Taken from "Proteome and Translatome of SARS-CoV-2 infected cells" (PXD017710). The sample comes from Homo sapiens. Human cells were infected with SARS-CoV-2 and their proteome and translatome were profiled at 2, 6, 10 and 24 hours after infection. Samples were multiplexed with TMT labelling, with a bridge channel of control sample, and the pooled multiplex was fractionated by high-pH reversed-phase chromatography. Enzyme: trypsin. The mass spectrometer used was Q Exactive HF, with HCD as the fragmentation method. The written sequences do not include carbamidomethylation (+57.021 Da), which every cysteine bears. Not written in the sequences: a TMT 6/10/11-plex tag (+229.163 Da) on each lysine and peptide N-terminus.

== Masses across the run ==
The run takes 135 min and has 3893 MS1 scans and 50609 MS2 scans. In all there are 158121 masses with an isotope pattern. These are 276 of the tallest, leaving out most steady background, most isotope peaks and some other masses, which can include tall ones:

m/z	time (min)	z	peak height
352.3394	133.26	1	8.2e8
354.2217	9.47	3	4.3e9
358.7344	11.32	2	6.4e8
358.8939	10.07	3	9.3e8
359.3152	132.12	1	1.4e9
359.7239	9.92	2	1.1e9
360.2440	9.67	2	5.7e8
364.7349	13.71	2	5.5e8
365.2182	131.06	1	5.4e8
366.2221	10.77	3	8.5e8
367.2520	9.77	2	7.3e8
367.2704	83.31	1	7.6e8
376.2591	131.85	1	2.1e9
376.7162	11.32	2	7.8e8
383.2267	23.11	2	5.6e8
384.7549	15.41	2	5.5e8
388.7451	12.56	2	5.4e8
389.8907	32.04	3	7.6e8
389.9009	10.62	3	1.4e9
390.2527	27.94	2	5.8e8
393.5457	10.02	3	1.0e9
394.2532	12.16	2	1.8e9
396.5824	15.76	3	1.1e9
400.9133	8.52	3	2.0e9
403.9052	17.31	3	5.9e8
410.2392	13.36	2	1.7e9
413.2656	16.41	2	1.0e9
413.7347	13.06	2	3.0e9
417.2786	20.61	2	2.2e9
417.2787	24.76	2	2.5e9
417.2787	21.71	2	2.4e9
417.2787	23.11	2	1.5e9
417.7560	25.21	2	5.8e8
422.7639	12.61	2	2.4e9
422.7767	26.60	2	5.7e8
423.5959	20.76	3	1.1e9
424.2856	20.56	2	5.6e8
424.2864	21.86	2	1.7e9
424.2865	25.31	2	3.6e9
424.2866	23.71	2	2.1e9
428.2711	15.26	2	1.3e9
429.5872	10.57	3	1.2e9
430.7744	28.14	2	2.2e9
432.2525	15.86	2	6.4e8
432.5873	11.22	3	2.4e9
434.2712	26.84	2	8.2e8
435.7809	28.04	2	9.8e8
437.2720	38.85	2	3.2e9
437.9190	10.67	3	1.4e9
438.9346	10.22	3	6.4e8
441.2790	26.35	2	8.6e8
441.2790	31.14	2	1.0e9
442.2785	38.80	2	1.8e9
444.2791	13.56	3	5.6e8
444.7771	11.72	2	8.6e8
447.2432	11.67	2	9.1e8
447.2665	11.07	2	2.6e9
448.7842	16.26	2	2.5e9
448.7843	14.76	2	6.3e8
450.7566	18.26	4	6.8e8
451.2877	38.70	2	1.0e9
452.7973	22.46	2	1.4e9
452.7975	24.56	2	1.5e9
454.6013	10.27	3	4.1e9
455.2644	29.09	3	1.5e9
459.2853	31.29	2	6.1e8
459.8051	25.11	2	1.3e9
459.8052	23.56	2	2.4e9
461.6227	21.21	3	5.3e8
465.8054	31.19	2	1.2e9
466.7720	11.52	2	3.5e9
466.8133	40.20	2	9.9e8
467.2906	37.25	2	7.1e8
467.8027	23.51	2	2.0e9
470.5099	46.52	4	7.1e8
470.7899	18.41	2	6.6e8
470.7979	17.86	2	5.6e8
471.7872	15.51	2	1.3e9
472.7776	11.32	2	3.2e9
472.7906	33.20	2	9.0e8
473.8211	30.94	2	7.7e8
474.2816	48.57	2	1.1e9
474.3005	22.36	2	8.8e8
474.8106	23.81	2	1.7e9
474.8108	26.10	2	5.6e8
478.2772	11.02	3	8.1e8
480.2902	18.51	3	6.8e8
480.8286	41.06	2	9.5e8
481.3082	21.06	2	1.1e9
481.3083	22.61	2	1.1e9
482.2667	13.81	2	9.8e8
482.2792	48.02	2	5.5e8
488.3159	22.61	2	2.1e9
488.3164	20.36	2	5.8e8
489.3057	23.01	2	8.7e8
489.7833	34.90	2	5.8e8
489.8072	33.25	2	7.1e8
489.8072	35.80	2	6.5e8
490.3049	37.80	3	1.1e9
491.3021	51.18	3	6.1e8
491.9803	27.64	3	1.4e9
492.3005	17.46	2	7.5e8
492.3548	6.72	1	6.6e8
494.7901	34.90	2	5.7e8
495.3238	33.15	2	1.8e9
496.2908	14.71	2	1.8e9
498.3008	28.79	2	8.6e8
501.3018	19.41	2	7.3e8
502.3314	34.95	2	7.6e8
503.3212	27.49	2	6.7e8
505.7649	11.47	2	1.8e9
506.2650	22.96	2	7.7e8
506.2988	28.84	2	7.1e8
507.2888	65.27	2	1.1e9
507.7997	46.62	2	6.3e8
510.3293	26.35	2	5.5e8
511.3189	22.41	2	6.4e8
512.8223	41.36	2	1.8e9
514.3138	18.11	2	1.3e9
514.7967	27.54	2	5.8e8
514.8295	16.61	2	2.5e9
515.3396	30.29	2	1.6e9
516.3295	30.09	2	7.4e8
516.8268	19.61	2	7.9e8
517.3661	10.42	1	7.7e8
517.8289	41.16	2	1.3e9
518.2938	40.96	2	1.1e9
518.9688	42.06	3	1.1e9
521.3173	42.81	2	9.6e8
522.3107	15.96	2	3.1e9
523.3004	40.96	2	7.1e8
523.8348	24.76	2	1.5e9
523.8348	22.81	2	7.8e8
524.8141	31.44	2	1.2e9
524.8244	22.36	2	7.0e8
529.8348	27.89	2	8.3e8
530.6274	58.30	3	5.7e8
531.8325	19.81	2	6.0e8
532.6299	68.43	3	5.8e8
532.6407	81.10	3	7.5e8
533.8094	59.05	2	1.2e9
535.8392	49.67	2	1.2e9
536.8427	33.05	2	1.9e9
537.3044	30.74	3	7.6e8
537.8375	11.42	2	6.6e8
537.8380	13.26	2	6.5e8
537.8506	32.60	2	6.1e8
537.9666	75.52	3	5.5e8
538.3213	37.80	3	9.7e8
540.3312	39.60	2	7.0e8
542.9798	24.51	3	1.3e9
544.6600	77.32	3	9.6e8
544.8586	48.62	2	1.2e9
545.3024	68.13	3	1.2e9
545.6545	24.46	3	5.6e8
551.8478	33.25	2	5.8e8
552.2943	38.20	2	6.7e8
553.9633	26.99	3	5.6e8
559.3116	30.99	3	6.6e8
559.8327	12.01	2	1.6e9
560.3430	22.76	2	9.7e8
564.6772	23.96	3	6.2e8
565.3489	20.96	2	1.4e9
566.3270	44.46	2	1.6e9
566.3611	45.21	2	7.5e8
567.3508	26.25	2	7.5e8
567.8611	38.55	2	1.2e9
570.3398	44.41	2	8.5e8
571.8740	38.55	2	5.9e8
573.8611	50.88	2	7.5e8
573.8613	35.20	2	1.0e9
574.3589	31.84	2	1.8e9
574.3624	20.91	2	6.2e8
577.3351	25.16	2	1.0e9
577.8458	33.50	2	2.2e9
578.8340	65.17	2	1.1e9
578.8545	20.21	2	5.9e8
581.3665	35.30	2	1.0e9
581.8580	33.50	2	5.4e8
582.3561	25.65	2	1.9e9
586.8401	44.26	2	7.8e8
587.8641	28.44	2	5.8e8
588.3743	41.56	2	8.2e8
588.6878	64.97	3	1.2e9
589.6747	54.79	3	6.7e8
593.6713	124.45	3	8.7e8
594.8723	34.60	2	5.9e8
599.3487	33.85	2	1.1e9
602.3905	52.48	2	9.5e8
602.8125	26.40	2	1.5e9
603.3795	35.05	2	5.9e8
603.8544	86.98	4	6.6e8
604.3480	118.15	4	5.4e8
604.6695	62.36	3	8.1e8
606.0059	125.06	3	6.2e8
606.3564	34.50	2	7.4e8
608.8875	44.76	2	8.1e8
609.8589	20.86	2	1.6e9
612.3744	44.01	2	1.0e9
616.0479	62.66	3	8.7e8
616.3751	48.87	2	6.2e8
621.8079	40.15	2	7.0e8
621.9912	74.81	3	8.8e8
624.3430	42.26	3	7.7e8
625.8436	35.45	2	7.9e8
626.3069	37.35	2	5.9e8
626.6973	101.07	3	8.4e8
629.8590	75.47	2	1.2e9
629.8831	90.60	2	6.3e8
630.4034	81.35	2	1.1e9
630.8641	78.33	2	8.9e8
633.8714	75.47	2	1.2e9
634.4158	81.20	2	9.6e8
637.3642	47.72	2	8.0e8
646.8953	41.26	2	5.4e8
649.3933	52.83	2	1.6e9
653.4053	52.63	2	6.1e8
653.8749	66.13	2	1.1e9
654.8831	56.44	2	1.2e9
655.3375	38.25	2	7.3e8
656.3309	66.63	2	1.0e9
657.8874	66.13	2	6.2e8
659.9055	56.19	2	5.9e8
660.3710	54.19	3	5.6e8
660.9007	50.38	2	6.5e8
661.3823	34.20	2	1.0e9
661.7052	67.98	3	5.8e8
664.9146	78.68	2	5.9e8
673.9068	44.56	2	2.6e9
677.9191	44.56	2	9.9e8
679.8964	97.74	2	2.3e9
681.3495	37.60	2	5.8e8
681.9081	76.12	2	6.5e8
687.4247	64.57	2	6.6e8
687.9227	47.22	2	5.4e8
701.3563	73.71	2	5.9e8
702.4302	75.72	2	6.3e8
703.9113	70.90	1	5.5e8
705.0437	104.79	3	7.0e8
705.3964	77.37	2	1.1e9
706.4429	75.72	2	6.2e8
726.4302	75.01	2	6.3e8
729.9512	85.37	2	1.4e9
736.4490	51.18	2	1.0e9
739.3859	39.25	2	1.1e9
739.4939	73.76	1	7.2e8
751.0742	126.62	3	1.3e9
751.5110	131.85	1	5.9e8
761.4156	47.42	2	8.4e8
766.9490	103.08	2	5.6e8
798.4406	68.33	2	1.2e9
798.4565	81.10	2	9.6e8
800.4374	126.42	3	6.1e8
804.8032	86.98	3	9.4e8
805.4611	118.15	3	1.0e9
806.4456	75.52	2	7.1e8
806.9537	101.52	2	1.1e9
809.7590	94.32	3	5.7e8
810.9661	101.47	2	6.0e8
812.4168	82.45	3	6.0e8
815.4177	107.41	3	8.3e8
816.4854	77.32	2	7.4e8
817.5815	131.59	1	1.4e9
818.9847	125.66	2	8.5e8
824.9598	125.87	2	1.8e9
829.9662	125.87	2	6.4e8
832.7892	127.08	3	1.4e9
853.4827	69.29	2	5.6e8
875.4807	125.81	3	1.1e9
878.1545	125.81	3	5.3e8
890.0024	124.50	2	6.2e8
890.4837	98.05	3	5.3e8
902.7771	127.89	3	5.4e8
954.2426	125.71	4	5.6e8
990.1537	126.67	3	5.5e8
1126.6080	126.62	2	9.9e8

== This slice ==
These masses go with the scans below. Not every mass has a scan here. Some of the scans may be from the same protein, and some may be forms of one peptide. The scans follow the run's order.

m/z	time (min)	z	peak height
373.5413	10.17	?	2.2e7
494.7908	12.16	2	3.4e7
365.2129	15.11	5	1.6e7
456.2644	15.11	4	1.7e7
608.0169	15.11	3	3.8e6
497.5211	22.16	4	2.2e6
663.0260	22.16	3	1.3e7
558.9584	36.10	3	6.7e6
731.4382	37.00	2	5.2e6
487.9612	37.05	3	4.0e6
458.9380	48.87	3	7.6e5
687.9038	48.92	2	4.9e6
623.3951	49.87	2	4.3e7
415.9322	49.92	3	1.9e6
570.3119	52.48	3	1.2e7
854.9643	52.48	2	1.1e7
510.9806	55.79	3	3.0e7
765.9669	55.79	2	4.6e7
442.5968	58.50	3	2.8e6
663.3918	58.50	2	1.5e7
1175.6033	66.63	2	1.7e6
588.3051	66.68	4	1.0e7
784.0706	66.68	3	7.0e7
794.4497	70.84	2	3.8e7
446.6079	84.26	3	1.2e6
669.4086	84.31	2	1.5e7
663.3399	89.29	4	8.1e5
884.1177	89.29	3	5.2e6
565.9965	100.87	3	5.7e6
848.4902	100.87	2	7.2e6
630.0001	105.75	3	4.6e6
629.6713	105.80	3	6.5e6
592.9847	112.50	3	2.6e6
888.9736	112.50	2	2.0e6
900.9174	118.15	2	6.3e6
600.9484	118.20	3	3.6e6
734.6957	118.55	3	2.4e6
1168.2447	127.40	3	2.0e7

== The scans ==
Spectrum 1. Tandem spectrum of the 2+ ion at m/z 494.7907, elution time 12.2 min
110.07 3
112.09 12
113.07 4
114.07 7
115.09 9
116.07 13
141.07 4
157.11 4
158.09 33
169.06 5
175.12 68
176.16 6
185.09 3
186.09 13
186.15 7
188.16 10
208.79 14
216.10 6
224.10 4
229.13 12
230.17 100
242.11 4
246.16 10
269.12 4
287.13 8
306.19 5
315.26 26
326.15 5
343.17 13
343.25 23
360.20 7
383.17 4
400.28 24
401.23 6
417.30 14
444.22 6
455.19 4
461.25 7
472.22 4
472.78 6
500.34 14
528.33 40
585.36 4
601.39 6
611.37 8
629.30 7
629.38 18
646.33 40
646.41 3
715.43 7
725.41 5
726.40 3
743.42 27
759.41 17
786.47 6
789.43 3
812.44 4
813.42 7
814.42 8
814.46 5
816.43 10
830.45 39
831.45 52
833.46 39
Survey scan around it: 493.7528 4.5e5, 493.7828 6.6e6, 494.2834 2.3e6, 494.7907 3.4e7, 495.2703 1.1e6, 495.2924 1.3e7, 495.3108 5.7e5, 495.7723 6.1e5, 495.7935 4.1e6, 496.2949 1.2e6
Peptide: IGQTNAR
Est. probability: 99%
Source protein: Carboxypeptidase D (CPD, O75976)
Fragment assignments: 112.09 [immonium R-17], 157.11 [y1-18], 158.09 [y1-17], 175.12 [y1], 186.09 [GQ internal], 216.10 [TN internal], 229.13 [y2-17], 230.17 [tag ion], 246.16 [y2], 269.12 [GQT-18 internal], 287.13 [GQT internal], 315.26 [a1], 343.17 [y3-17], 343.25 [b1], 360.20 [y3], 400.28 [b2], 444.22 [y4-17], 461.25 [y4], 500.34 [a3], 528.33 [b3], 601.39 [a4], 611.37 [b4-18], 629.30 [y6-17], 629.38 [b4], 646.33 [y6], 715.43 [a5], 725.41 [b5-18], 726.40 [b5-17], 743.42 [b5], 786.47 [a6], 814.46 [b6]

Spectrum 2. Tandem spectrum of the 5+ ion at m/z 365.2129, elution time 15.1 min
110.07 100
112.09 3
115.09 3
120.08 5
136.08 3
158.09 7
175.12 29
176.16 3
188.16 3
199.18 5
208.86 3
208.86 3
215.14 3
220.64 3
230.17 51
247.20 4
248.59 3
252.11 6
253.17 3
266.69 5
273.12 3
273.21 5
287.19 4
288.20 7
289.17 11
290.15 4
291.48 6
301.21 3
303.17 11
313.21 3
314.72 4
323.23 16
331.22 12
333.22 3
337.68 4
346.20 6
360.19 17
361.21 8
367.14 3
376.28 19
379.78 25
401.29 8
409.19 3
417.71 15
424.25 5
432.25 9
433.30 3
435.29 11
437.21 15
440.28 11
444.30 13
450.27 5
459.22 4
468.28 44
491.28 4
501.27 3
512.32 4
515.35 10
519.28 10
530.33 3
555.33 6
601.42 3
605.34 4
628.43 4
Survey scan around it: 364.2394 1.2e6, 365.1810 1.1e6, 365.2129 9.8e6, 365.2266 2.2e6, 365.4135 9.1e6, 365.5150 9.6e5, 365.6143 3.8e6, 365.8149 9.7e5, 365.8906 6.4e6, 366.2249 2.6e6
Peptide: THHNDTELIRK
Est. probability: 99%
Source protein: GMP synthase [glutamine-hydrolyzing] (GMPS, P49915)
Fragment assignments: 110.07 [immonium H], 112.09 [immonium R-17], 230.17 [tag ion], 252.11 [HN internal], 266.69 [y2^2], 303.17 [b3^2], 314.72 [y3-17^2], 323.23 [y3^2], 331.22 [b1], 360.19 [b4^2], 367.14 [HND internal], 376.28 [y1], 379.78 [y4^2], 409.19 [b5-17^2], 417.71 [b5^2], 435.29 [y5-18^2], 440.28 [a2], 444.30 [y5^2], 450.27 [b2-18], 459.22 [b6-18^2], 468.28 [b2], 512.32 [ELIR internal], 515.35 [y2-17], 605.34 [b3], 628.43 [y3-17]

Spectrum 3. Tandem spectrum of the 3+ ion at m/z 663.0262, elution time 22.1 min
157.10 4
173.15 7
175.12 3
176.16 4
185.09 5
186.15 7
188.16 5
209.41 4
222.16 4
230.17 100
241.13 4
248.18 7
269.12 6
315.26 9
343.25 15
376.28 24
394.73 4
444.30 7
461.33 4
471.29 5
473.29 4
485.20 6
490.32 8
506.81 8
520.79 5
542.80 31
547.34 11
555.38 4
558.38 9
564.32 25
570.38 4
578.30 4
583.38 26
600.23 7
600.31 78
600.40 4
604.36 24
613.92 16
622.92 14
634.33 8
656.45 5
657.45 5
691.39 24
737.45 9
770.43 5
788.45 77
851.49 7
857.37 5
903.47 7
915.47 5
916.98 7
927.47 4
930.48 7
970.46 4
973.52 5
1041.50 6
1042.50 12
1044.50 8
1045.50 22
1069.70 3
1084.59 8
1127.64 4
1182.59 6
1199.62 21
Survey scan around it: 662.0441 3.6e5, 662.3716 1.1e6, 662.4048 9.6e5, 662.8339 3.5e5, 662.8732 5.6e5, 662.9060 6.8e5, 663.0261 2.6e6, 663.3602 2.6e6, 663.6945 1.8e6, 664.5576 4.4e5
Peptide: ITRPGNTDDPSGGNK
Est. probability: 99%
Source protein: Heterogeneous nuclear ribonucleoprotein L-like (HNRNPLL, Q8WVV9)
Fragment assignments: 157.10 [PS-28 internal], 185.09 [PS internal], 230.17 [tag ion], 269.12 [PGN internal], 315.26 [a1], 343.25 [b1], 376.28 [y1], 394.73 [y6^2], 444.30 [b2], 473.29 [y2-17], 485.20 [PGNTD internal], 490.32 [y2], 542.80 [b8^2], 547.34 [y3], 583.38 [b3-17], 600.23 [PGNTDD internal], 600.31 [b9^2], 600.40 [b3], 604.36 [y4], 691.39 [y5], 737.45 [b5-17], 770.43 [y6-18], 788.45 [y6], 851.49 [b6-17], 903.47 [y7], 1084.59 [b8], 1182.59 [b9-17], 1199.62 [b9]

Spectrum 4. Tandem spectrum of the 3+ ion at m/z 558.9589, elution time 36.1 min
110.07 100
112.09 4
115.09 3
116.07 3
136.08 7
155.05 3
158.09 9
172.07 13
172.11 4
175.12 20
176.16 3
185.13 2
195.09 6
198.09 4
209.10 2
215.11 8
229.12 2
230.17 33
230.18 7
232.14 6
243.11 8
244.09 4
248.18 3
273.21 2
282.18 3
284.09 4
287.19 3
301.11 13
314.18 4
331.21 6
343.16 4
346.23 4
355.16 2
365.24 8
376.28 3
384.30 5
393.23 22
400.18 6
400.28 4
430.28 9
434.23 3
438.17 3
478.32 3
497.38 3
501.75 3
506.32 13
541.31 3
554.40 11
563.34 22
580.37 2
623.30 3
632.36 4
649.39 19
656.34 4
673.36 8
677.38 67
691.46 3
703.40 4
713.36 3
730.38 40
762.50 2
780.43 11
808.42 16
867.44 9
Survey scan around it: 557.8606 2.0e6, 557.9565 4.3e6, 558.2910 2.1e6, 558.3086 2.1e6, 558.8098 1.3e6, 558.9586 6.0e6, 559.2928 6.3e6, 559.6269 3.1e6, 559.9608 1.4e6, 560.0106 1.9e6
Peptide: YIGNMHGNEVVGR
Est. probability: 99%
Source protein: Carboxypeptidase D (CPD, O75976)
Fragment assignments: 110.07 [immonium H], 112.09 [immonium R-17], 136.08 [immonium Y], 158.09 [y1-17], 172.07 [GN internal], 175.12 [y1], 195.09 [HG internal], 215.11 [y2-17], 229.12 [EV internal], 230.17 [tag ion], 232.14 [y2], 244.09 [NE internal], 301.11 [GNE internal], 314.18 [y3-17], 331.21 [y3], 343.16 [NEV internal], 365.24 [a1], 393.23 [b1], 400.18 [GNEV internal], 430.28 [y4], 434.23 [y8^2], 438.17 [HGNE internal], 478.32 [a2], 501.75 [b7^2], 506.32 [b2], 541.31 [y5-18], 563.34 [b3], 623.30 [b9^2], 649.39 [a4], 656.34 [y6-17], 673.36 [y6], 677.38 [b4], 713.36 [y7-17], 730.38 [y7], 780.43 [a5], 808.42 [b5], 867.44 [y8]

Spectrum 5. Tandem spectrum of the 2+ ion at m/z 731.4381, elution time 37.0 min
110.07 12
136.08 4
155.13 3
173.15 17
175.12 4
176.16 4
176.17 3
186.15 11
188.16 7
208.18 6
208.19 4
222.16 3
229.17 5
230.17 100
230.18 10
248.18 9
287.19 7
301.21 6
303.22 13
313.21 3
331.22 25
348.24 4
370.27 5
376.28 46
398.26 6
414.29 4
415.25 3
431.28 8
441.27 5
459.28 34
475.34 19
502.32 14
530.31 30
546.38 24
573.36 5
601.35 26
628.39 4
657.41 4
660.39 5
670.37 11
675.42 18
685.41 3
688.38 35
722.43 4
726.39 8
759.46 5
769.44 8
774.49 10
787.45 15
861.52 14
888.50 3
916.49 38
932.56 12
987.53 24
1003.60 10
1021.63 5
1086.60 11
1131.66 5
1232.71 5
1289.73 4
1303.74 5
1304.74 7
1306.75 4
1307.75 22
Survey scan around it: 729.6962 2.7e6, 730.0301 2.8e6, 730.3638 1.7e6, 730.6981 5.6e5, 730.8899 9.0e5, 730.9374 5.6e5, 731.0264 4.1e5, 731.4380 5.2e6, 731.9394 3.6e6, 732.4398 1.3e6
Peptide: TQAASVEAVK
Est. probability: 99%
Source protein: DNA polymerase delta subunit 2 (POLD2, P49005)
Fragment assignments: 230.17 [tag ion], 303.22 [a1], 331.22 [b1], 376.28 [y1], 431.28 [a2], 441.27 [b2-18], 459.28 [b2], 475.34 [y2], 502.32 [a3], 530.31 [b3], 546.38 [y3], 573.36 [a4], 601.35 [b4], 657.41 [y4-18], 660.39 [a5], 670.37 [b5-18], 675.42 [y4], 688.38 [b5], 722.43 [precursor-18^2], 759.46 [a6], 769.44 [b6-18], 774.49 [y5], 787.45 [b6], 861.52 [y6], 888.50 [a7], 916.49 [b7], 932.56 [y7], 987.53 [b8], 1003.60 [y8], 1086.60 [b9], 1131.66 [y9]

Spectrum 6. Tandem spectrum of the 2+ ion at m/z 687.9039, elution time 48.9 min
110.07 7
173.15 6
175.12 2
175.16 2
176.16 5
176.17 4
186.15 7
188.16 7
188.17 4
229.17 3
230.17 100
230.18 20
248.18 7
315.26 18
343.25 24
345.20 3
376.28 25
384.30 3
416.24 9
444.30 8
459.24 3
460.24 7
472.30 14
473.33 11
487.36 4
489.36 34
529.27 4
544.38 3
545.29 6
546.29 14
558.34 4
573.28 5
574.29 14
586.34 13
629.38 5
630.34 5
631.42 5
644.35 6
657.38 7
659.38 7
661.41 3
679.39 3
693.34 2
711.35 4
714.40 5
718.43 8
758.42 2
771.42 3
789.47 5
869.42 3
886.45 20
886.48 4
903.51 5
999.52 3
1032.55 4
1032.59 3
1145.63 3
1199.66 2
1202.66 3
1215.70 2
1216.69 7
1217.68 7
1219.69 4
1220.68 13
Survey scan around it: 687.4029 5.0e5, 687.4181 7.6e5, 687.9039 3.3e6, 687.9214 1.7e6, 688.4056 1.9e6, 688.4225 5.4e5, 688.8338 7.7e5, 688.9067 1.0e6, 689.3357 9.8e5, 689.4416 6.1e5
Peptide: LENAGGDLK
Est. probability: 99%
Source protein: GMP synthase [glutamine-hydrolyzing] (GMPS, P49915)
Fragment assignments: 230.17 [tag ion], 315.26 [a1], 343.25 [b1], 376.28 [y1], 444.30 [a2], 472.30 [b2], 489.36 [y2], 558.34 [a3], 586.34 [b3], 629.38 [a4], 657.38 [b4], 661.41 [y4], 679.39 [precursor-17^2], 714.40 [b5], 718.43 [y5], 771.42 [b6], 789.47 [y6], 869.42 [b7-17], 886.45 [b7], 886.48 [y7-17], 903.51 [y7], 999.52 [b8], 1032.55 [y8]

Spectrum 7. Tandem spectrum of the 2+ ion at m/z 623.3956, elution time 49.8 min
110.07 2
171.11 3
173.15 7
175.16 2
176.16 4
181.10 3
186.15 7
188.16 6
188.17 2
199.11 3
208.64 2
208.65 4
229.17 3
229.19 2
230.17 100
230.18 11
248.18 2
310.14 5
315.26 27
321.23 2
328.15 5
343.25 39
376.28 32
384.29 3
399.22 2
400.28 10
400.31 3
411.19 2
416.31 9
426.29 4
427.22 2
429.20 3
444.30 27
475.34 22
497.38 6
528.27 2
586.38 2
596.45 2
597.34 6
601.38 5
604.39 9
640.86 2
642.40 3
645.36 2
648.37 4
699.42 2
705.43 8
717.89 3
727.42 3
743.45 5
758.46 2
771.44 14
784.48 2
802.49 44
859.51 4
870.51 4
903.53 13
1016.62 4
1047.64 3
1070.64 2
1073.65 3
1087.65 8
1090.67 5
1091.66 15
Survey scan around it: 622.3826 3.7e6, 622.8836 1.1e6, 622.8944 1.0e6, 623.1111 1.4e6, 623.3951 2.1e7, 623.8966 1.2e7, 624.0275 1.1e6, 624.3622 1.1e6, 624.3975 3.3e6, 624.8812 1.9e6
Peptide: LTPTEVK
Est. probability: 99%
Source protein: Proteasome subunit alpha type-2 (PSMA2, P25787)
Fragment assignments: 171.11 [TP-28 internal], 181.10 [TP-18 internal], 199.11 [TP internal], 230.17 [tag ion], 310.14 [PTE-18 internal], 315.26 [a1], 328.15 [PTE internal], 343.25 [b1], 376.28 [y1], 416.31 [a2], 426.29 [b2-18], 427.22 [PTEV internal], 429.20 [TPTE internal], 444.30 [b2], 475.34 [y2], 586.38 [y3-18], 604.39 [y3], 642.40 [b4], 705.43 [y4], 743.45 [a5], 771.44 [b5], 784.48 [y5-18], 802.49 [y5], 870.51 [b6], 903.53 [y6]

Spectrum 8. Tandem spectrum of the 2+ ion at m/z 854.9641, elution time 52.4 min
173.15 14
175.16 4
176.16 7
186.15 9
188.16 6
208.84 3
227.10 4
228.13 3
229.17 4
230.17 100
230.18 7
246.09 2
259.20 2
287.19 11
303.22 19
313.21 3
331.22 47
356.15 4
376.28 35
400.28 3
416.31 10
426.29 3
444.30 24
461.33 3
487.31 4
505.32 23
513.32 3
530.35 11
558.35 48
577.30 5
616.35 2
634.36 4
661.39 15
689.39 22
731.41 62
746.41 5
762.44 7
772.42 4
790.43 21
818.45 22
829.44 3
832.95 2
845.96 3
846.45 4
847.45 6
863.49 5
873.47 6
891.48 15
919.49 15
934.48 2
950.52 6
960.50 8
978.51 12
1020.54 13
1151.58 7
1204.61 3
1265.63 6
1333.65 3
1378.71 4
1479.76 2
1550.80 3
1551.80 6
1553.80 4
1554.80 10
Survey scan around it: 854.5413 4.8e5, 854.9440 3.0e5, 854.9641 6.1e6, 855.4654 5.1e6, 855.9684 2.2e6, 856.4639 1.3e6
Peptide: TLNMTTSPEEK
Est. probability: 99%
Source protein: GMP synthase [glutamine-hydrolyzing] (GMPS, P49915)
Fragment assignments: 227.10 [PE internal], 228.13 [LN internal], 230.17 [tag ion], 246.09 [NM internal], 303.22 [a1], 331.22 [b1], 356.15 [PEE internal], 376.28 [y1], 416.31 [a2], 426.29 [b2-18], 444.30 [b2], 487.31 [y2-18], 505.32 [y2], 530.35 [a3], 558.35 [b3], 616.35 [y3-18], 634.36 [y3], 661.39 [a4], 689.39 [b4], 731.41 [y4], 762.44 [a5], 772.42 [b5-18], 790.43 [b5], 818.45 [y5], 845.96 [precursor-18^2], 846.45 [precursor-17^2], 863.49 [a6], 873.47 [b6-18], 891.48 [b6], 919.49 [y6], 950.52 [a7], 960.50 [b7-18], 978.51 [b7], 1020.54 [y7], 1151.58 [y8], 1204.61 [b9], 1265.63 [y9], 1333.65 [b10], 1378.71 [y10]

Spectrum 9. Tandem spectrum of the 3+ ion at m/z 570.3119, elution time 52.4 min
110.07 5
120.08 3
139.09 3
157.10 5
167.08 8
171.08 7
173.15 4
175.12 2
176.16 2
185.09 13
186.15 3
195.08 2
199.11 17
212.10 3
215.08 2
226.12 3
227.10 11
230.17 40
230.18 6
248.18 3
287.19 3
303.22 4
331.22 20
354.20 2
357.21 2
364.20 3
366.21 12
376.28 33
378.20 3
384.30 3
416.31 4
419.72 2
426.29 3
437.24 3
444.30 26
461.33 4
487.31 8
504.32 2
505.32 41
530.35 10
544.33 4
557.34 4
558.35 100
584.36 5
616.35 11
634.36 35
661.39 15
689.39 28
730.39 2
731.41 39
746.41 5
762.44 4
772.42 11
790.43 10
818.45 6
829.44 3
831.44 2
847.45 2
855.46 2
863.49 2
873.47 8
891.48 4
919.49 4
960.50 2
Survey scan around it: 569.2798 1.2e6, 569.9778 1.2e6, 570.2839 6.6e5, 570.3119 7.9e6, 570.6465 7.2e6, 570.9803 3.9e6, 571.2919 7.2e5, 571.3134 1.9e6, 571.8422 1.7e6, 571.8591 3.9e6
Same neutral mass as scan 8, in a different charge state and at about the same time. Recurring here: that scan's b5, b6, y1, y2, y3, y4, y5 and y6.
Peptide: TLNMTTSPEEK
Est. probability: 99%
Source protein: GMP synthase [glutamine-hydrolyzing] (GMPS, P49915)
Fragment assignments: 157.10 [SP-28 internal], 167.08 [SP-18 internal], 185.09 [SP internal], 199.11 [PE-28 internal], 227.10 [PE internal], 230.17 [tag ion], 303.22 [a1], 331.22 [b1], 357.21 [y4-18^2], 366.21 [y4^2], 376.28 [y1], 416.31 [a2], 426.29 [b2-18], 444.30 [b2], 487.31 [y2-18], 505.32 [y2], 530.35 [a3], 558.35 [b3], 616.35 [y3-18], 634.36 [y3], 661.39 [a4], 689.39 [b4], 731.41 [y4], 762.44 [a5], 772.42 [b5-18], 790.43 [b5], 818.45 [y5], 863.49 [a6], 873.47 [b6-18], 891.48 [b6], 919.49 [y6], 960.50 [b7-18]

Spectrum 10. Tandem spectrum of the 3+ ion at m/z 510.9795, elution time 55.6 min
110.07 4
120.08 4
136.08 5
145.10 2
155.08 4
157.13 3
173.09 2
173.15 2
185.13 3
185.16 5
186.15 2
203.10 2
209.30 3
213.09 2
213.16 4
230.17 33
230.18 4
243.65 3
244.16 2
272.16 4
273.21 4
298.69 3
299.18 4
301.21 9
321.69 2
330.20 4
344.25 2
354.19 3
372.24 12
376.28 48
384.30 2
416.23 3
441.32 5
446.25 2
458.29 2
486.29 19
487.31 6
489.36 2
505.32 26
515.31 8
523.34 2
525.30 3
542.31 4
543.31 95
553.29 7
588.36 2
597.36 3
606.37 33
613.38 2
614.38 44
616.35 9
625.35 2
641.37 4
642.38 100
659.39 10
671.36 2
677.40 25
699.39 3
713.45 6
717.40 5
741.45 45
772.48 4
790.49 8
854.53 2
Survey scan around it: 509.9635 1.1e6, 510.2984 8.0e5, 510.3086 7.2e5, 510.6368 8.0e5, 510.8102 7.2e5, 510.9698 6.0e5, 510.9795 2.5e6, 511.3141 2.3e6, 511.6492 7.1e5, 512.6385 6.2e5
Peptide: AANGVVLATEK
Est. probability: 99%
Source protein: Proteasome subunit alpha type-2 (PSMA2, P25787)
Fragment assignments: 145.10 [AT-28 internal], 155.08 [AT-18 internal], 157.13 [LA-28 internal], 173.09 [AT internal], 185.13 [LA internal], 185.16 [VL-28 internal], 213.16 [VL internal], 230.17 [tag ion], 244.16 [y2-18^2], 273.21 [a1], 301.21 [b1], 330.20 [y4-18^2], 344.25 [a2], 372.24 [b2], 376.28 [y1], 458.29 [a3], 486.29 [b3], 487.31 [y2-18], 505.32 [y2], 515.31 [a4], 525.30 [b4-18], 543.31 [b4], 588.36 [y3-18], 606.37 [y3], 614.38 [a5], 625.35 [b5-17], 642.38 [b5], 659.39 [y4-18], 677.40 [y4], 713.45 [a6], 741.45 [b6], 772.48 [y5-18], 790.49 [y5], 854.53 [b7]

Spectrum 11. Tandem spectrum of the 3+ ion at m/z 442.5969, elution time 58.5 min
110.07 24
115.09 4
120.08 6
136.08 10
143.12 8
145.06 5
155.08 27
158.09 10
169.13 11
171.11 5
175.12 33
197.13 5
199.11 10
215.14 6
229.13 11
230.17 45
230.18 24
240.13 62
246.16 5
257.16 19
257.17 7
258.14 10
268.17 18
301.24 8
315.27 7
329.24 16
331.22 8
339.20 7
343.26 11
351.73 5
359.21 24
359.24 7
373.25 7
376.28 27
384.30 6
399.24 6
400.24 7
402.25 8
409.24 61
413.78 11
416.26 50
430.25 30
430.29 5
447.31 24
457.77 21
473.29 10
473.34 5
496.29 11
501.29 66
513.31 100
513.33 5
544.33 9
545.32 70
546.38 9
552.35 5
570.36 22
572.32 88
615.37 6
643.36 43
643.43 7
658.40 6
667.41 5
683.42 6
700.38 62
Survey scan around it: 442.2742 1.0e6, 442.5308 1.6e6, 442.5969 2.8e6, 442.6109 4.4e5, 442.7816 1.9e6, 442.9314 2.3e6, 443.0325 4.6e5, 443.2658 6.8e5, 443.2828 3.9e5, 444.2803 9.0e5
Peptide: EAAAAGLPGLAR
Est. probability: 99%
Source protein: Carboxypeptidase D (CPD, O75976)
Fragment assignments: 143.12 [GL-28 internal], 155.08 [PG internal], 158.09 [y1-17], 171.11 [GL internal], 175.12 [y1], 229.13 [y2-17], 230.17 [tag ion], 246.16 [y2], 257.16 [y5^2], 268.17 [GLP internal], 331.22 [a1], 339.20 [AGLP internal], 359.21 [b1], 359.24 [y3], 399.24 [y4-17], 402.25 [a2], 416.26 [y4], 430.25 [b2], 473.29 [a3], 496.29 [y5-17], 501.29 [b3], 513.31 [y5], 544.33 [a4], 572.32 [b4], 615.37 [a5], 643.36 [b5], 683.42 [y7], 700.38 [b6]

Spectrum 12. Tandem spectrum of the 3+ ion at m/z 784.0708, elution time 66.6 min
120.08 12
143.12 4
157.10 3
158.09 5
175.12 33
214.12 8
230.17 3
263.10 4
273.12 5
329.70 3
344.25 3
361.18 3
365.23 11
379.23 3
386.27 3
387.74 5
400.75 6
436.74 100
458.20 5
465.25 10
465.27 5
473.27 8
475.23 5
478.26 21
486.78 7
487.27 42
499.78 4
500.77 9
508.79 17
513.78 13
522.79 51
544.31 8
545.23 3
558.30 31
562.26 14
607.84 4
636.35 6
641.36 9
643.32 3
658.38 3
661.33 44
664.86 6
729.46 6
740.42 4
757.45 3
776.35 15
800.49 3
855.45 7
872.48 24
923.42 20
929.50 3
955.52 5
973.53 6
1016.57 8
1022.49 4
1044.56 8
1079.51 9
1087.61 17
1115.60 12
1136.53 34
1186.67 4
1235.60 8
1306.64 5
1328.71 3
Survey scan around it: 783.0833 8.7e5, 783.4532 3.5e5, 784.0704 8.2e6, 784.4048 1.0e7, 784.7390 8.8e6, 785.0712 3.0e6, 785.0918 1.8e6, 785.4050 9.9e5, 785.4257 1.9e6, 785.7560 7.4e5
Peptide: RGTGGVDTAAVGGVFDVSNADR
Est. probability: 99%
Source protein: Creatine kinase B-type (CKB, P12277)
Fragment assignments: 120.08 [immonium F], 157.10 [GV internal], 158.09 [y1-17], 175.12 [y1], 214.12 [GGV internal], 230.17 [tag ion], 263.10 [FD internal], 273.12 [y2-17], 329.70 [b5^2], 361.18 [y3], 379.23 [b6^2], 386.27 [b1], 436.74 [b7^2], 458.20 [y4-17], 475.23 [y4], 478.26 [b8-18^2], 487.27 [b8^2], 513.78 [b9-18^2], 522.79 [b9^2], 545.23 [y5-17], 558.30 [b10^2], 562.26 [y5], 607.84 [b11^2], 636.35 [b12^2], 641.36 [b5-17], 643.32 [y6-18], 658.38 [b5], 661.33 [y6], 664.86 [b13^2], 729.46 [a6], 740.42 [b6-17], 757.45 [b6], 776.35 [y7], 855.45 [b7-17], 872.48 [b7], 923.42 [y8], 955.52 [b8-18], 973.53 [b8], 1016.57 [a9], 1022.49 [y9], 1044.56 [b9], 1079.51 [y10], 1087.61 [a10], 1115.60 [b10], 1136.53 [y11], 1235.60 [y12], 1306.64 [y13], 1328.71 [b13]

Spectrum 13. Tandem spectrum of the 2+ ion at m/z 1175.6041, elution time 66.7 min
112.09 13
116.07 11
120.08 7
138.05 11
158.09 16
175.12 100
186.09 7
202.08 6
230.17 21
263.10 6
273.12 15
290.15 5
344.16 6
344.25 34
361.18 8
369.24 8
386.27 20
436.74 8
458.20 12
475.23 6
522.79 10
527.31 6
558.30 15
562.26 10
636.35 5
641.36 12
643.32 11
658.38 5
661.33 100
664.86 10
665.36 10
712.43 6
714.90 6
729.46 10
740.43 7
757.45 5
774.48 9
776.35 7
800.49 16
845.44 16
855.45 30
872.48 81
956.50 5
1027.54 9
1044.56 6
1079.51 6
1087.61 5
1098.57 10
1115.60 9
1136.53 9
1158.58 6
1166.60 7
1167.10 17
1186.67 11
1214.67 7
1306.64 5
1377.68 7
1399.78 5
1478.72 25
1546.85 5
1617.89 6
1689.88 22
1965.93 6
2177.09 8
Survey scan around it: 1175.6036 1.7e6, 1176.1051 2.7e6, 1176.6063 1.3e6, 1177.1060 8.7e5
The same neutral mass as scan 12, at another charge and at about the same time. The peaks in common include that scan's y3, y4, y5, y6, y7, y10, y11 and y13.
Peptide: RGTGGVDTAAVGGVFDVSNADR
Est. probability: 99%
Source protein: Creatine kinase B-type (CKB, P12277)
Fragment assignments: 112.09 [immonium R-17], 120.08 [immonium F], 158.09 [y1-17], 175.12 [y1], 186.09 [NA internal], 202.08 [SN internal], 230.17 [tag ion], 263.10 [FD internal], 273.12 [y2-17], 290.15 [y2], 344.16 [y3-17], 361.18 [y3], 386.27 [b1], 458.20 [y4-17], 475.23 [y4], 527.31 [b3-17], 562.26 [y5], 636.35 [b12^2], 641.36 [b5-17], 643.32 [y6-18], 658.38 [b5], 661.33 [y6], 664.86 [b13^2], 665.36 [b13^2 13C], 729.46 [a6], 740.43 [b6-17], 757.45 [b6], 776.35 [y7], 845.44 [b16^2], 855.45 [b7-17], 872.48 [b7], 956.50 [b8-17], 1027.54 [b9-17], 1044.56 [b9], 1079.51 [y10], 1087.61 [a10], 1098.57 [b10-17], 1115.60 [b10], 1136.53 [y11], 1166.60 [precursor-18^2], 1167.10 [precursor-17^2], 1186.67 [a11], 1214.67 [b11], 1306.64 [y13], 1377.68 [y14], 1478.72 [y15], 1689.88 [b16]

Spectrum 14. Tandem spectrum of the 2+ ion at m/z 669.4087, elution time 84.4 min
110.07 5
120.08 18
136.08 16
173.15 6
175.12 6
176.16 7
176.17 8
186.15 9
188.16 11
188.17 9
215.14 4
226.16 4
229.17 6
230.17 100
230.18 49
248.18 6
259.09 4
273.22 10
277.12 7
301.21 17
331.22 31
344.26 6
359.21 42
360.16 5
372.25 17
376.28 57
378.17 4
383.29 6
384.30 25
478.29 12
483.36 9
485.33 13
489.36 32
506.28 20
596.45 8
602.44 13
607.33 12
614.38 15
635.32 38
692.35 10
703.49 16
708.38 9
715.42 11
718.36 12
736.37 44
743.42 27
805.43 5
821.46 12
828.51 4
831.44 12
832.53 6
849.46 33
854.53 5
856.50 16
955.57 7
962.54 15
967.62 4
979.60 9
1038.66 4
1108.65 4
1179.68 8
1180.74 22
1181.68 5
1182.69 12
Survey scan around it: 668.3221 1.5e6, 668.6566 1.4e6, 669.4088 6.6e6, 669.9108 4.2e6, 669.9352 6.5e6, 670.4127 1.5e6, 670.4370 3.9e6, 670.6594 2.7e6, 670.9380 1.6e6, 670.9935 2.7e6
Peptide: EFETLIK
Est. probability: 99%
Source protein: Carboxypeptidase D (CPD, O75976)
Fragment assignments: 120.08 [immonium F], 215.14 [TL internal], 230.17 [tag ion], 277.12 [FE internal], 331.22 [a1], 359.21 [b1], 360.16 [FET-18 internal], 376.28 [y1], 378.17 [FET internal], 478.29 [a2], 489.36 [y2], 506.28 [b2], 602.44 [y3], 607.33 [a3], 635.32 [b3], 703.49 [y4], 708.38 [a4], 718.36 [b4-18], 736.37 [b4], 821.46 [a5], 831.44 [b5-18], 832.53 [y5], 849.46 [b5], 962.54 [b6], 979.60 [y6]

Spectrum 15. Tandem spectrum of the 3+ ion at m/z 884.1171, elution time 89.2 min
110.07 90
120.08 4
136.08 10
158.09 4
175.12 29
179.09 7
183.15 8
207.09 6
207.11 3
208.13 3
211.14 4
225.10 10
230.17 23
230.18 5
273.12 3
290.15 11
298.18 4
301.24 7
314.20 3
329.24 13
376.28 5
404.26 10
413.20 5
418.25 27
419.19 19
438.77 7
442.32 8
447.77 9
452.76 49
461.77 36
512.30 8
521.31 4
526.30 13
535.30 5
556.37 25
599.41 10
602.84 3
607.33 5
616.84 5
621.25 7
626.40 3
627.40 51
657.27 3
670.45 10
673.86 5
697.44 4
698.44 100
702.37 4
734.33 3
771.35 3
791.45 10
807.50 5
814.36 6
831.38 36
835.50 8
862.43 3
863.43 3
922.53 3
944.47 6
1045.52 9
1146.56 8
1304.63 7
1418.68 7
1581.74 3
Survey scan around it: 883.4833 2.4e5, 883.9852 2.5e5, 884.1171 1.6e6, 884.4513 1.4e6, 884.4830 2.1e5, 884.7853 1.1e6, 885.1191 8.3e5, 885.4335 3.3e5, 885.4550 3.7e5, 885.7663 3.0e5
Peptide: VINAAHSFYNGTTTLPISDEDR
Est. probability: 99%
Source protein: GMP synthase [glutamine-hydrolyzing] (GMPS, P49915)
Fragment assignments: 110.07 [immonium H], 120.08 [immonium F], 136.08 [immonium Y], 158.09 [y1-17], 175.12 [y1], 183.15 [LP-28 internal], 207.09 [HS-18 internal], 211.14 [LP internal], 225.10 [HS internal], 230.17 [tag ion], 273.12 [y2-17], 290.15 [y2], 298.18 [PIS internal], 301.24 [a1], 329.24 [b1], 413.20 [PISD internal], 418.25 [b6^2], 419.19 [y3], 442.32 [b2], 452.76 [b7-18^2], 461.77 [b7^2], 526.30 [b8-18^2], 535.30 [b8^2], 556.37 [b3], 599.41 [a4], 616.84 [b9^2], 621.25 [y5], 627.40 [b4], 657.27 [PISDED internal], 670.45 [a5], 673.86 [b10^2], 698.44 [b5], 702.37 [b11^2], 734.33 [y6], 807.50 [a6], 814.36 [y7-17], 831.38 [y7], 835.50 [b6], 922.53 [b7], 944.47 [y8], 1045.52 [y9], 1146.56 [y10], 1304.63 [y12], 1418.68 [y13], 1581.74 [y14]

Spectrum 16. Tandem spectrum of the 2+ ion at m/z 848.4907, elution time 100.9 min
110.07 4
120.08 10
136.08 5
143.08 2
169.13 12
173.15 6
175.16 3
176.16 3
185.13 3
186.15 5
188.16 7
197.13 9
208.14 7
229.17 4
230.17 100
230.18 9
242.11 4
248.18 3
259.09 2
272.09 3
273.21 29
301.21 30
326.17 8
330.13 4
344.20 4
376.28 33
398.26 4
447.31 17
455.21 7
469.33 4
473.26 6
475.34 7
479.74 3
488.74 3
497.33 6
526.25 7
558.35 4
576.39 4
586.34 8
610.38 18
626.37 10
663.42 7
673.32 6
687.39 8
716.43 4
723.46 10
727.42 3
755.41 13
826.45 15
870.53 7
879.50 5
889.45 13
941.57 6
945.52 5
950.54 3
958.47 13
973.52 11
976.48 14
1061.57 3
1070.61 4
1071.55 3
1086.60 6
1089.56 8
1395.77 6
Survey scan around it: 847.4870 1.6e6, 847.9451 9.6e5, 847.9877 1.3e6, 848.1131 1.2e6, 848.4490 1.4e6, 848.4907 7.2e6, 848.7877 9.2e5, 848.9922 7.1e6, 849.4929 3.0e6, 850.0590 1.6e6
Peptide: APVEEAFLYAK
Est. probability: 99%
Source protein: Xaa-Pro aminopeptidase 3 (XPNPEP3, Q9NQH7)
Fragment assignments: 120.08 [immonium F], 136.08 [immonium Y], 169.13 [PV-28 internal], 197.13 [PV internal], 230.17 [tag ion], 259.09 [EE internal], 273.21 [a1], 301.21 [b1], 326.17 [PVE internal], 330.13 [EEA internal], 376.28 [y1], 398.26 [b2], 447.31 [y2], 455.21 [PVEE internal], 469.33 [a3], 497.33 [b3], 526.25 [PVEEA internal], 610.38 [y3], 626.37 [b4], 673.32 [PVEEAF internal], 723.46 [y4], 727.42 [a5], 755.41 [b5], 826.45 [b6], 870.53 [y5], 941.57 [y6], 945.52 [a7], 973.52 [b7], 1070.61 [y7], 1086.60 [b8], 1395.77 [y10]
Probable second peptide in the scan: ENITSDSLLTASMASESTVK (3+), giving 473.26 [b2], 475.34 [y2], 576.39 [y3], 586.34 [b3], 663.42 [y4], 687.39 [b4], 879.50 [y6], 889.45 [b6], 950.54 [y7], 976.48 [b7], 1089.56 [b8]

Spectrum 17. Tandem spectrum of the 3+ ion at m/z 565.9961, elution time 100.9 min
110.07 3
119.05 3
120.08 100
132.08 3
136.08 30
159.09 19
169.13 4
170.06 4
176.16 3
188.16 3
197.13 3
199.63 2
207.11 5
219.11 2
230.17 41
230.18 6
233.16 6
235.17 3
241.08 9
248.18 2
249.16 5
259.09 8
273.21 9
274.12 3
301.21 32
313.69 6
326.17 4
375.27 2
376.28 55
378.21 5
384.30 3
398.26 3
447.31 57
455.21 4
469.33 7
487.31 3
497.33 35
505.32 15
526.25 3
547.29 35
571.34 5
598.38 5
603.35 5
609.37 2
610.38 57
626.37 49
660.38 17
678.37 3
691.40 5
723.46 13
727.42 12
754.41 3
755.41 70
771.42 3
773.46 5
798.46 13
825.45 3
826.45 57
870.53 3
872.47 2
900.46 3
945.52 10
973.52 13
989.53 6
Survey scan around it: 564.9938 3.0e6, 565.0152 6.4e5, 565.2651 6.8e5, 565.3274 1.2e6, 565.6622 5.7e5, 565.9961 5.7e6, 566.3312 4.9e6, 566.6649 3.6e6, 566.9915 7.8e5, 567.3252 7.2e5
The same neutral mass as scan 16, at another charge and at about the same time. The peaks in common include scan 16's b5, b6, b7, y1, y2, y3, y4 and y5.
Peptide: APVEEAFLYAK
Est. probability: 99%
Source protein: Xaa-Pro aminopeptidase 3 (XPNPEP3, Q9NQH7)
Fragment assignments: 120.08 [immonium F], 136.08 [immonium Y], 169.13 [PV-28 internal], 197.13 [PV internal], 219.11 [AF internal], 230.17 [tag ion], 241.08 [EE-18 internal], 259.09 [EE internal], 273.21 [a1], 301.21 [b1], 326.17 [PVE internal], 376.28 [y1], 398.26 [b2], 447.31 [y2], 455.21 [PVEE internal], 469.33 [a3], 497.33 [b3], 526.25 [PVEEA internal], 598.38 [a4], 610.38 [y3], 626.37 [b4], 723.46 [y4], 727.42 [a5], 755.41 [b5], 798.46 [a6], 826.45 [b6], 870.53 [y5], 945.52 [a7], 973.52 [b7]

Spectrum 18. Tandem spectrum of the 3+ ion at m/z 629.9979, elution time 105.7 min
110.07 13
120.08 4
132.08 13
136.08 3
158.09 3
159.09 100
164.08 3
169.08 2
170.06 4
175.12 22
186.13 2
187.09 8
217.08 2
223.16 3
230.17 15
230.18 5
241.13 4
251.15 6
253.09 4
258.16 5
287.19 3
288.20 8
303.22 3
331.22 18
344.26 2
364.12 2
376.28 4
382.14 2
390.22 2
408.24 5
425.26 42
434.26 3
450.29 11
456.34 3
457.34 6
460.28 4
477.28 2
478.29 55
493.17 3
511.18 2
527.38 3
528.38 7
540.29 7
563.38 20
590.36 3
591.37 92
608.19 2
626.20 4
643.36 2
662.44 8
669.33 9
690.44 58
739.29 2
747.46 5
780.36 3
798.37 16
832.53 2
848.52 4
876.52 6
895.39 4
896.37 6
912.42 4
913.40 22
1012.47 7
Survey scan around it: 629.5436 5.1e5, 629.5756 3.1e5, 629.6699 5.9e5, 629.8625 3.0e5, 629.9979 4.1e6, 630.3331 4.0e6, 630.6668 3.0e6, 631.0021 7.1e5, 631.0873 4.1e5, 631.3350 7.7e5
Peptide: TFLVWVN[Deamidated]EEDHLR
Est. probability: 99%
Source protein: Creatine kinase B-type (CKB, P12277)
Fragment assignments: 110.07 [immonium H], 120.08 [immonium F], 158.09 [y1-17], 159.09 [immonium W], 175.12 [y1], 223.16 [HL-28 internal], 230.17 [tag ion], 251.15 [HL internal], 253.09 [DH internal], 288.20 [y2], 303.22 [a1], 331.22 [b1], 364.12 [EDH-18 internal], 382.14 [EDH internal], 408.24 [y3-17], 425.26 [y3], 450.29 [a2], 460.28 [b2-18], 478.29 [b2], 511.18 [EEDH internal], 540.29 [y4], 563.38 [a3], 591.37 [b3], 662.44 [a4], 669.33 [y5], 690.44 [b4], 780.36 [y6-18], 798.37 [y6], 848.52 [a5], 876.52 [b5], 895.39 [y7-18], 896.37 [y7-17], 913.40 [y7], 1012.47 [y8]

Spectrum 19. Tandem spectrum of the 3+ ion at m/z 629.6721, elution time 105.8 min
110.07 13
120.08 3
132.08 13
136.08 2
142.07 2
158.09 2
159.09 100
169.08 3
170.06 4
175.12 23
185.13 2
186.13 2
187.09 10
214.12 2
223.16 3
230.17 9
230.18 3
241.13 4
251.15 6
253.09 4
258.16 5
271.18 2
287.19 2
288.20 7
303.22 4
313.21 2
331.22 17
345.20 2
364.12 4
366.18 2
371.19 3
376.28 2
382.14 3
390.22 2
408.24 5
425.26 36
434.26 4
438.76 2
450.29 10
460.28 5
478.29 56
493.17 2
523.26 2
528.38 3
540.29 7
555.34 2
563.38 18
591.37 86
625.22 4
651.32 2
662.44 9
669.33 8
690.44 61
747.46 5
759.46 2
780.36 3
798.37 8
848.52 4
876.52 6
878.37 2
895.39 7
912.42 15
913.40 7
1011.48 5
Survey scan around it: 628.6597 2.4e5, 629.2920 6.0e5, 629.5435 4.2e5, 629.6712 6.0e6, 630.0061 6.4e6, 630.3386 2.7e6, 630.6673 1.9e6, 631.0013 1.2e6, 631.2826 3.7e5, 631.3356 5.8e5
Against scan 18, this peptide measures about 0.98 Da lighter. The peaks in common include that scan's b4, b5, y1, y2, y3, y4, y5 and y6. Moved by the same mass: scan 18's y7 to 912.42, y8 to 1011.48.
Peptide: TFLVWVNEEDHLR
Est. probability: 99%
Source protein: Creatine kinase B-type (CKB, P12277)
Fragment assignments: 110.07 [immonium H], 120.08 [immonium F], 158.09 [y1-17], 159.09 [immonium W], 175.12 [y1], 214.12 [VN internal], 223.16 [HL-28 internal], 230.17 [tag ion], 251.15 [HL internal], 253.09 [DH internal], 271.18 [y2-17], 288.20 [y2], 303.22 [a1], 331.22 [b1], 364.12 [EDH-18 internal], 366.18 [DHL internal], 382.14 [EDH internal], 408.24 [y3-17], 425.26 [y3], 450.29 [a2], 460.28 [b2-18], 478.29 [b2], 523.26 [y4-17], 540.29 [y4], 563.38 [a3], 591.37 [b3], 651.32 [y5-18], 662.44 [a4], 669.33 [y5], 690.44 [b4], 780.36 [y6-18], 798.37 [y6], 848.52 [a5], 876.52 [b5], 895.39 [y7-17], 912.42 [y7], 1011.48 [y8]

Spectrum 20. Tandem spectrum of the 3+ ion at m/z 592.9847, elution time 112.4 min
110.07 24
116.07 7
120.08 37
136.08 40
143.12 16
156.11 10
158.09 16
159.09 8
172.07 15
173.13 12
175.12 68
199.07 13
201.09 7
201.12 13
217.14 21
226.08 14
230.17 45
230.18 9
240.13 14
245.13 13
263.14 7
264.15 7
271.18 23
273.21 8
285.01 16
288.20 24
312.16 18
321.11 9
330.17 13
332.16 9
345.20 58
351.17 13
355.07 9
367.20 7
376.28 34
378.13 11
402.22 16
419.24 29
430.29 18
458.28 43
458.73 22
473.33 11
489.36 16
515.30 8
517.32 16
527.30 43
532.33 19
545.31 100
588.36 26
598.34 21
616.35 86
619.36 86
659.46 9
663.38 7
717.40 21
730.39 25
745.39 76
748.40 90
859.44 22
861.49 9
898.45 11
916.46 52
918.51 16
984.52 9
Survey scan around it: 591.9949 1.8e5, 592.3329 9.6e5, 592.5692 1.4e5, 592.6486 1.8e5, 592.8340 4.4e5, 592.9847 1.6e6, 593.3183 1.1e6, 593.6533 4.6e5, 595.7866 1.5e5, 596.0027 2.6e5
Peptide: DLSAENGLESLMLR
Est. probability: 99%
Source protein: Carboxypeptidase D (CPD, O75976)
Fragment assignments: 158.09 [y1-17], 172.07 [NG internal], 173.13 [LS-28 internal], 175.12 [y1], 201.09 [AE internal], 201.12 [LS internal], 217.14 [LM-28 internal], 230.17 [tag ion], 245.13 [LM internal], 271.18 [y2-17], 288.20 [y2], 312.16 [LES-18 internal], 330.17 [LES internal], 332.16 [SLM internal], 345.20 [b1], 402.22 [y3-17], 419.24 [y3], 430.29 [a2], 458.28 [b2], 515.30 [y4-17], 517.32 [a3], 527.30 [b3-18], 532.33 [y4], 545.31 [b3], 588.36 [a4], 598.34 [b4-18], 616.35 [b4], 619.36 [y5], 717.40 [a5], 730.39 [y6-18], 745.39 [b5], 748.40 [y6], 859.44 [b6], 861.49 [y7], 898.45 [b7-18], 916.46 [b7], 918.51 [y8]

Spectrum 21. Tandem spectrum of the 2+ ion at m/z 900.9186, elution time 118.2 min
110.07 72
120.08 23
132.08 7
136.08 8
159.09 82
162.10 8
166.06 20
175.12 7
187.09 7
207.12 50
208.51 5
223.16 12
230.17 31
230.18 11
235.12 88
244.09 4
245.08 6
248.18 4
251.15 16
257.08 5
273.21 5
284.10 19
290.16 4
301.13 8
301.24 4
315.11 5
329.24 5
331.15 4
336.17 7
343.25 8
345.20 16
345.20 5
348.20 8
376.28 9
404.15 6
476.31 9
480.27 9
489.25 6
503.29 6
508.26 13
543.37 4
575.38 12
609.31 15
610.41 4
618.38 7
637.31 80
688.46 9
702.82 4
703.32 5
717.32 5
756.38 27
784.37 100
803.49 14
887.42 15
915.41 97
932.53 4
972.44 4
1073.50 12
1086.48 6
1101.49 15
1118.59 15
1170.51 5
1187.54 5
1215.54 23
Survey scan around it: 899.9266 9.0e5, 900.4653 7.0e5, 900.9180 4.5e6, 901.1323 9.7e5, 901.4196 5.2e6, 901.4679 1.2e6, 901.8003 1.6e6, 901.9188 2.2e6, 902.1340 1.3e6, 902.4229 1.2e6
Peptide: DYEFMWNPHLGY
Est. probability: 99%
Source protein: Creatine kinase B-type (CKB, P12277)
Fragment assignments: 110.07 [immonium H], 120.08 [immonium F], 136.08 [immonium Y], 159.09 [immonium W], 207.12 [PH-28 internal], 223.16 [HL-28 internal], 230.17 [tag ion], 235.12 [PH internal], 251.15 [HL internal], 301.13 [WN internal], 345.20 [b1], 348.20 [PHL internal], 480.27 [a2], 489.25 [y4], 508.26 [b2], 609.31 [a3], 637.31 [b3], 756.38 [a4], 784.37 [b4], 887.42 [a5], 915.41 [b5], 1073.50 [a6], 1101.49 [b6], 1187.54 [a7], 1215.54 [b7]

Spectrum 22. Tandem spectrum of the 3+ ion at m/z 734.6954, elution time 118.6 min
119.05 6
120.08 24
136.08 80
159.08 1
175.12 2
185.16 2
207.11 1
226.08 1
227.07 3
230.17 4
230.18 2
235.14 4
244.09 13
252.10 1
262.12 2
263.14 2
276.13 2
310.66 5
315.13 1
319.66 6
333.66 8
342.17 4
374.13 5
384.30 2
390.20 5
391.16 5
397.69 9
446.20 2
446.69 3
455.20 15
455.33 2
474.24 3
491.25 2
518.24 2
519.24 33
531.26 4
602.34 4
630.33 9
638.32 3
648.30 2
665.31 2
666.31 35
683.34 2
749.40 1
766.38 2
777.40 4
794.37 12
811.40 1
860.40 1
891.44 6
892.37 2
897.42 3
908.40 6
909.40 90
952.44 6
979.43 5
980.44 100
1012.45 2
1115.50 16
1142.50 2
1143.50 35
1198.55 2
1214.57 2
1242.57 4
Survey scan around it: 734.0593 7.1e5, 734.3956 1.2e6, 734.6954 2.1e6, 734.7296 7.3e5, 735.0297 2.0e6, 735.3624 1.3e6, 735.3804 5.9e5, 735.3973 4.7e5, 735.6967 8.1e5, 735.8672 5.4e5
Peptide: EDGVFNISVDNTCSLFR
Est. probability: 90%
Source protein: GMP synthase [glutamine-hydrolyzing] (GMPS, P49915)
Fragment assignments: 120.08 [immonium F], 175.12 [y1], 230.17 [tag ion], 474.24 [b2], 531.26 [b3], 602.34 [a4], 630.33 [b4], 665.31 [y5-17], 749.40 [a5], 777.40 [b5], 891.44 [b6], 897.42 [y7], 1012.45 [y8], 1198.55 [y10]

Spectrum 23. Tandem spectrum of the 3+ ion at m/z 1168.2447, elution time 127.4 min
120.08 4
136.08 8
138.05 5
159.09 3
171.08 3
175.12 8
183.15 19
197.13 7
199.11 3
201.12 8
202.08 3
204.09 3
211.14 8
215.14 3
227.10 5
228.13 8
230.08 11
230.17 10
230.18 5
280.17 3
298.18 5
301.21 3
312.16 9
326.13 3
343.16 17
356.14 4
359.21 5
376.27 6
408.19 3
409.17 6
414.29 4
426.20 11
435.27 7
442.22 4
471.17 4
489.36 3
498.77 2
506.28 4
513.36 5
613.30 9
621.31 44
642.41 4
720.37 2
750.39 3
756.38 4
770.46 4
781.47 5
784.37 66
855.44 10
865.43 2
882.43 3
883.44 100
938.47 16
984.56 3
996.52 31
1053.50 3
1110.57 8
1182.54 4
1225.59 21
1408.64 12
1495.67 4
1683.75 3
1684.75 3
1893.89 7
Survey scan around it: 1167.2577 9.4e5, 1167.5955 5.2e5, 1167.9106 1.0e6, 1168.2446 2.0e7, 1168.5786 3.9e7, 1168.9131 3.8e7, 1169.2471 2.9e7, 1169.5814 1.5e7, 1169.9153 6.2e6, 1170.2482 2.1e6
Peptide: EFDYVINDLTAVPISTSPEEDSTWEFLR
Est. probability: 99%
Source protein: Spermine synthase (SMS, P52788)
Fragment assignments: 120.08 [immonium F], 136.08 [immonium Y], 159.09 [immonium W], 175.12 [y1], 183.15 [PI-28 internal], 197.13 [VP internal], 199.11 [PE-28 internal], 201.12 [IS internal], 202.08 [ND-28 internal], 211.14 [PI internal], 215.14 [LT internal], 227.10 [PE internal], 228.13 [IN internal], 230.08 [ND internal], 230.17 [tag ion], 280.17 [PIS-18 internal], 298.18 [PIS internal], 343.16 [IND internal], 356.14 [PEE internal], 359.21 [b1], 435.27 [y3], 471.17 [PEED internal], 506.28 [b2], 621.31 [b3], 750.39 [y5], 756.38 [a4], 784.37 [b4], 855.44 [a5], 865.43 [b5-18], 883.44 [b5], 938.47 [y7], 996.52 [b6], 1053.50 [y8], 1110.57 [b7], 1182.54 [y9], 1225.59 [b8], 1408.64 [y11], 1495.67 [y12], 1683.75 [y14], 1684.75 [y14 13C], 1893.89 [y16]

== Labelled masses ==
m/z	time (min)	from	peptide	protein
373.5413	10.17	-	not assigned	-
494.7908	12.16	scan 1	IGQTNAR	CPD
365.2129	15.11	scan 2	THHNDTELIRK	GMPS
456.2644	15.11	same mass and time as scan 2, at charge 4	THHNDTELIRK	GMPS
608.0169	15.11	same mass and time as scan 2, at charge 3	THHNDTELIRK	GMPS
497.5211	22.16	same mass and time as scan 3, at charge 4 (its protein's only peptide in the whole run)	ITRPGNTDDPSGGNK	HNRNPLL (rests on one peptide)
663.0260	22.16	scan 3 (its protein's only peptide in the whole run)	ITRPGNTDDPSGGNK	HNRNPLL (rests on one peptide)
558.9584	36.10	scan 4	YIGNMHGNEVVGR	CPD
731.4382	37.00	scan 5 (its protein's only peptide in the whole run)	TQAASVEAVK	POLD2 (rests on one peptide)
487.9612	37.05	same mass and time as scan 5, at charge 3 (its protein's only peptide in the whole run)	TQAASVEAVK	POLD2 (rests on one peptide)
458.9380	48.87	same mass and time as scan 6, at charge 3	LENAGGDLK	GMPS
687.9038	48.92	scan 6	LENAGGDLK	GMPS
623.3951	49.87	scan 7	LTPTEVK	PSMA2
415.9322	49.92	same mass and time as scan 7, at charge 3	LTPTEVK	PSMA2
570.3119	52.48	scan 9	TLNMTTSPEEK	GMPS
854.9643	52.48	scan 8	TLNMTTSPEEK	GMPS
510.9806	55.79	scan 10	AANGVVLATEK	PSMA2
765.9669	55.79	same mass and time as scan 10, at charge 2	AANGVVLATEK	PSMA2
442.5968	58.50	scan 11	EAAAAGLPGLAR	CPD
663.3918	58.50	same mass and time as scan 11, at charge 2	EAAAAGLPGLAR	CPD
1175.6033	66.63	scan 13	RGTGGVDTAAVGGVFDVSNADR	CKB
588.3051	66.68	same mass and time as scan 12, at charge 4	RGTGGVDTAAVGGVFDVSNADR	CKB
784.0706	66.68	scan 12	RGTGGVDTAAVGGVFDVSNADR	CKB
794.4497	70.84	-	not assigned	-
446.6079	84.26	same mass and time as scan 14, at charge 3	EFETLIK	CPD
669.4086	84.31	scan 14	EFETLIK	CPD
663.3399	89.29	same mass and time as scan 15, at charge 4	VINAAHSFYNGTTTLPISDEDR	GMPS
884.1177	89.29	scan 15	VINAAHSFYNGTTTLPISDEDR	GMPS
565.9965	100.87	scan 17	APVEEAFLYAK	XPNPEP3
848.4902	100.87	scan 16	APVEEAFLYAK	XPNPEP3
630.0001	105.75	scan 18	TFLVWVN[Deamidated]EEDHLR	CKB
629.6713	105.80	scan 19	TFLVWVNEEDHLR	CKB
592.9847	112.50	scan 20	DLSAENGLESLMLR	CPD
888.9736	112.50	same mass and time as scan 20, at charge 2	DLSAENGLESLMLR	CPD
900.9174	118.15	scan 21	DYEFMWNPHLGY	CKB
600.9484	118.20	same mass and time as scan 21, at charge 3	DYEFMWNPHLGY	CKB
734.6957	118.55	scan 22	EDGVFNISVDNTCSLFR	GMPS
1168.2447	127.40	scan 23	EFDYVINDLTAVPISTSPEEDSTWEFLR	SMS

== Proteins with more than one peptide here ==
- Scans 1, 4, 11, 14 and 20: 5 peptides of Carboxypeptidase D (CPD, O75976). These scans cover residues 70-81, 559-571, 901-921 and 1053-1059 of its 1380 residues.
- Scans 2, 6, 8, 9, 15 and 22: 5 peptides of GMP synthase [glutamine-hydrolyzing] (GMPS, P49915). These scans cover residues 10-18, 125-141, 296-317, 326-336 and 390-400 of its 693 residues.
- Scans 7 and 10: 2 peptides of Proteasome subunit alpha type-2 (PSMA2, P25787). These scans cover residues 40-50 and 221-227 of its 234 residues.
- Scans 12, 13, 18, 19 and 21: 3 peptides of Creatine kinase B-type (CKB, P12277). These scans cover residues 224-236, 268-279 and 320-341 of its 381 residues.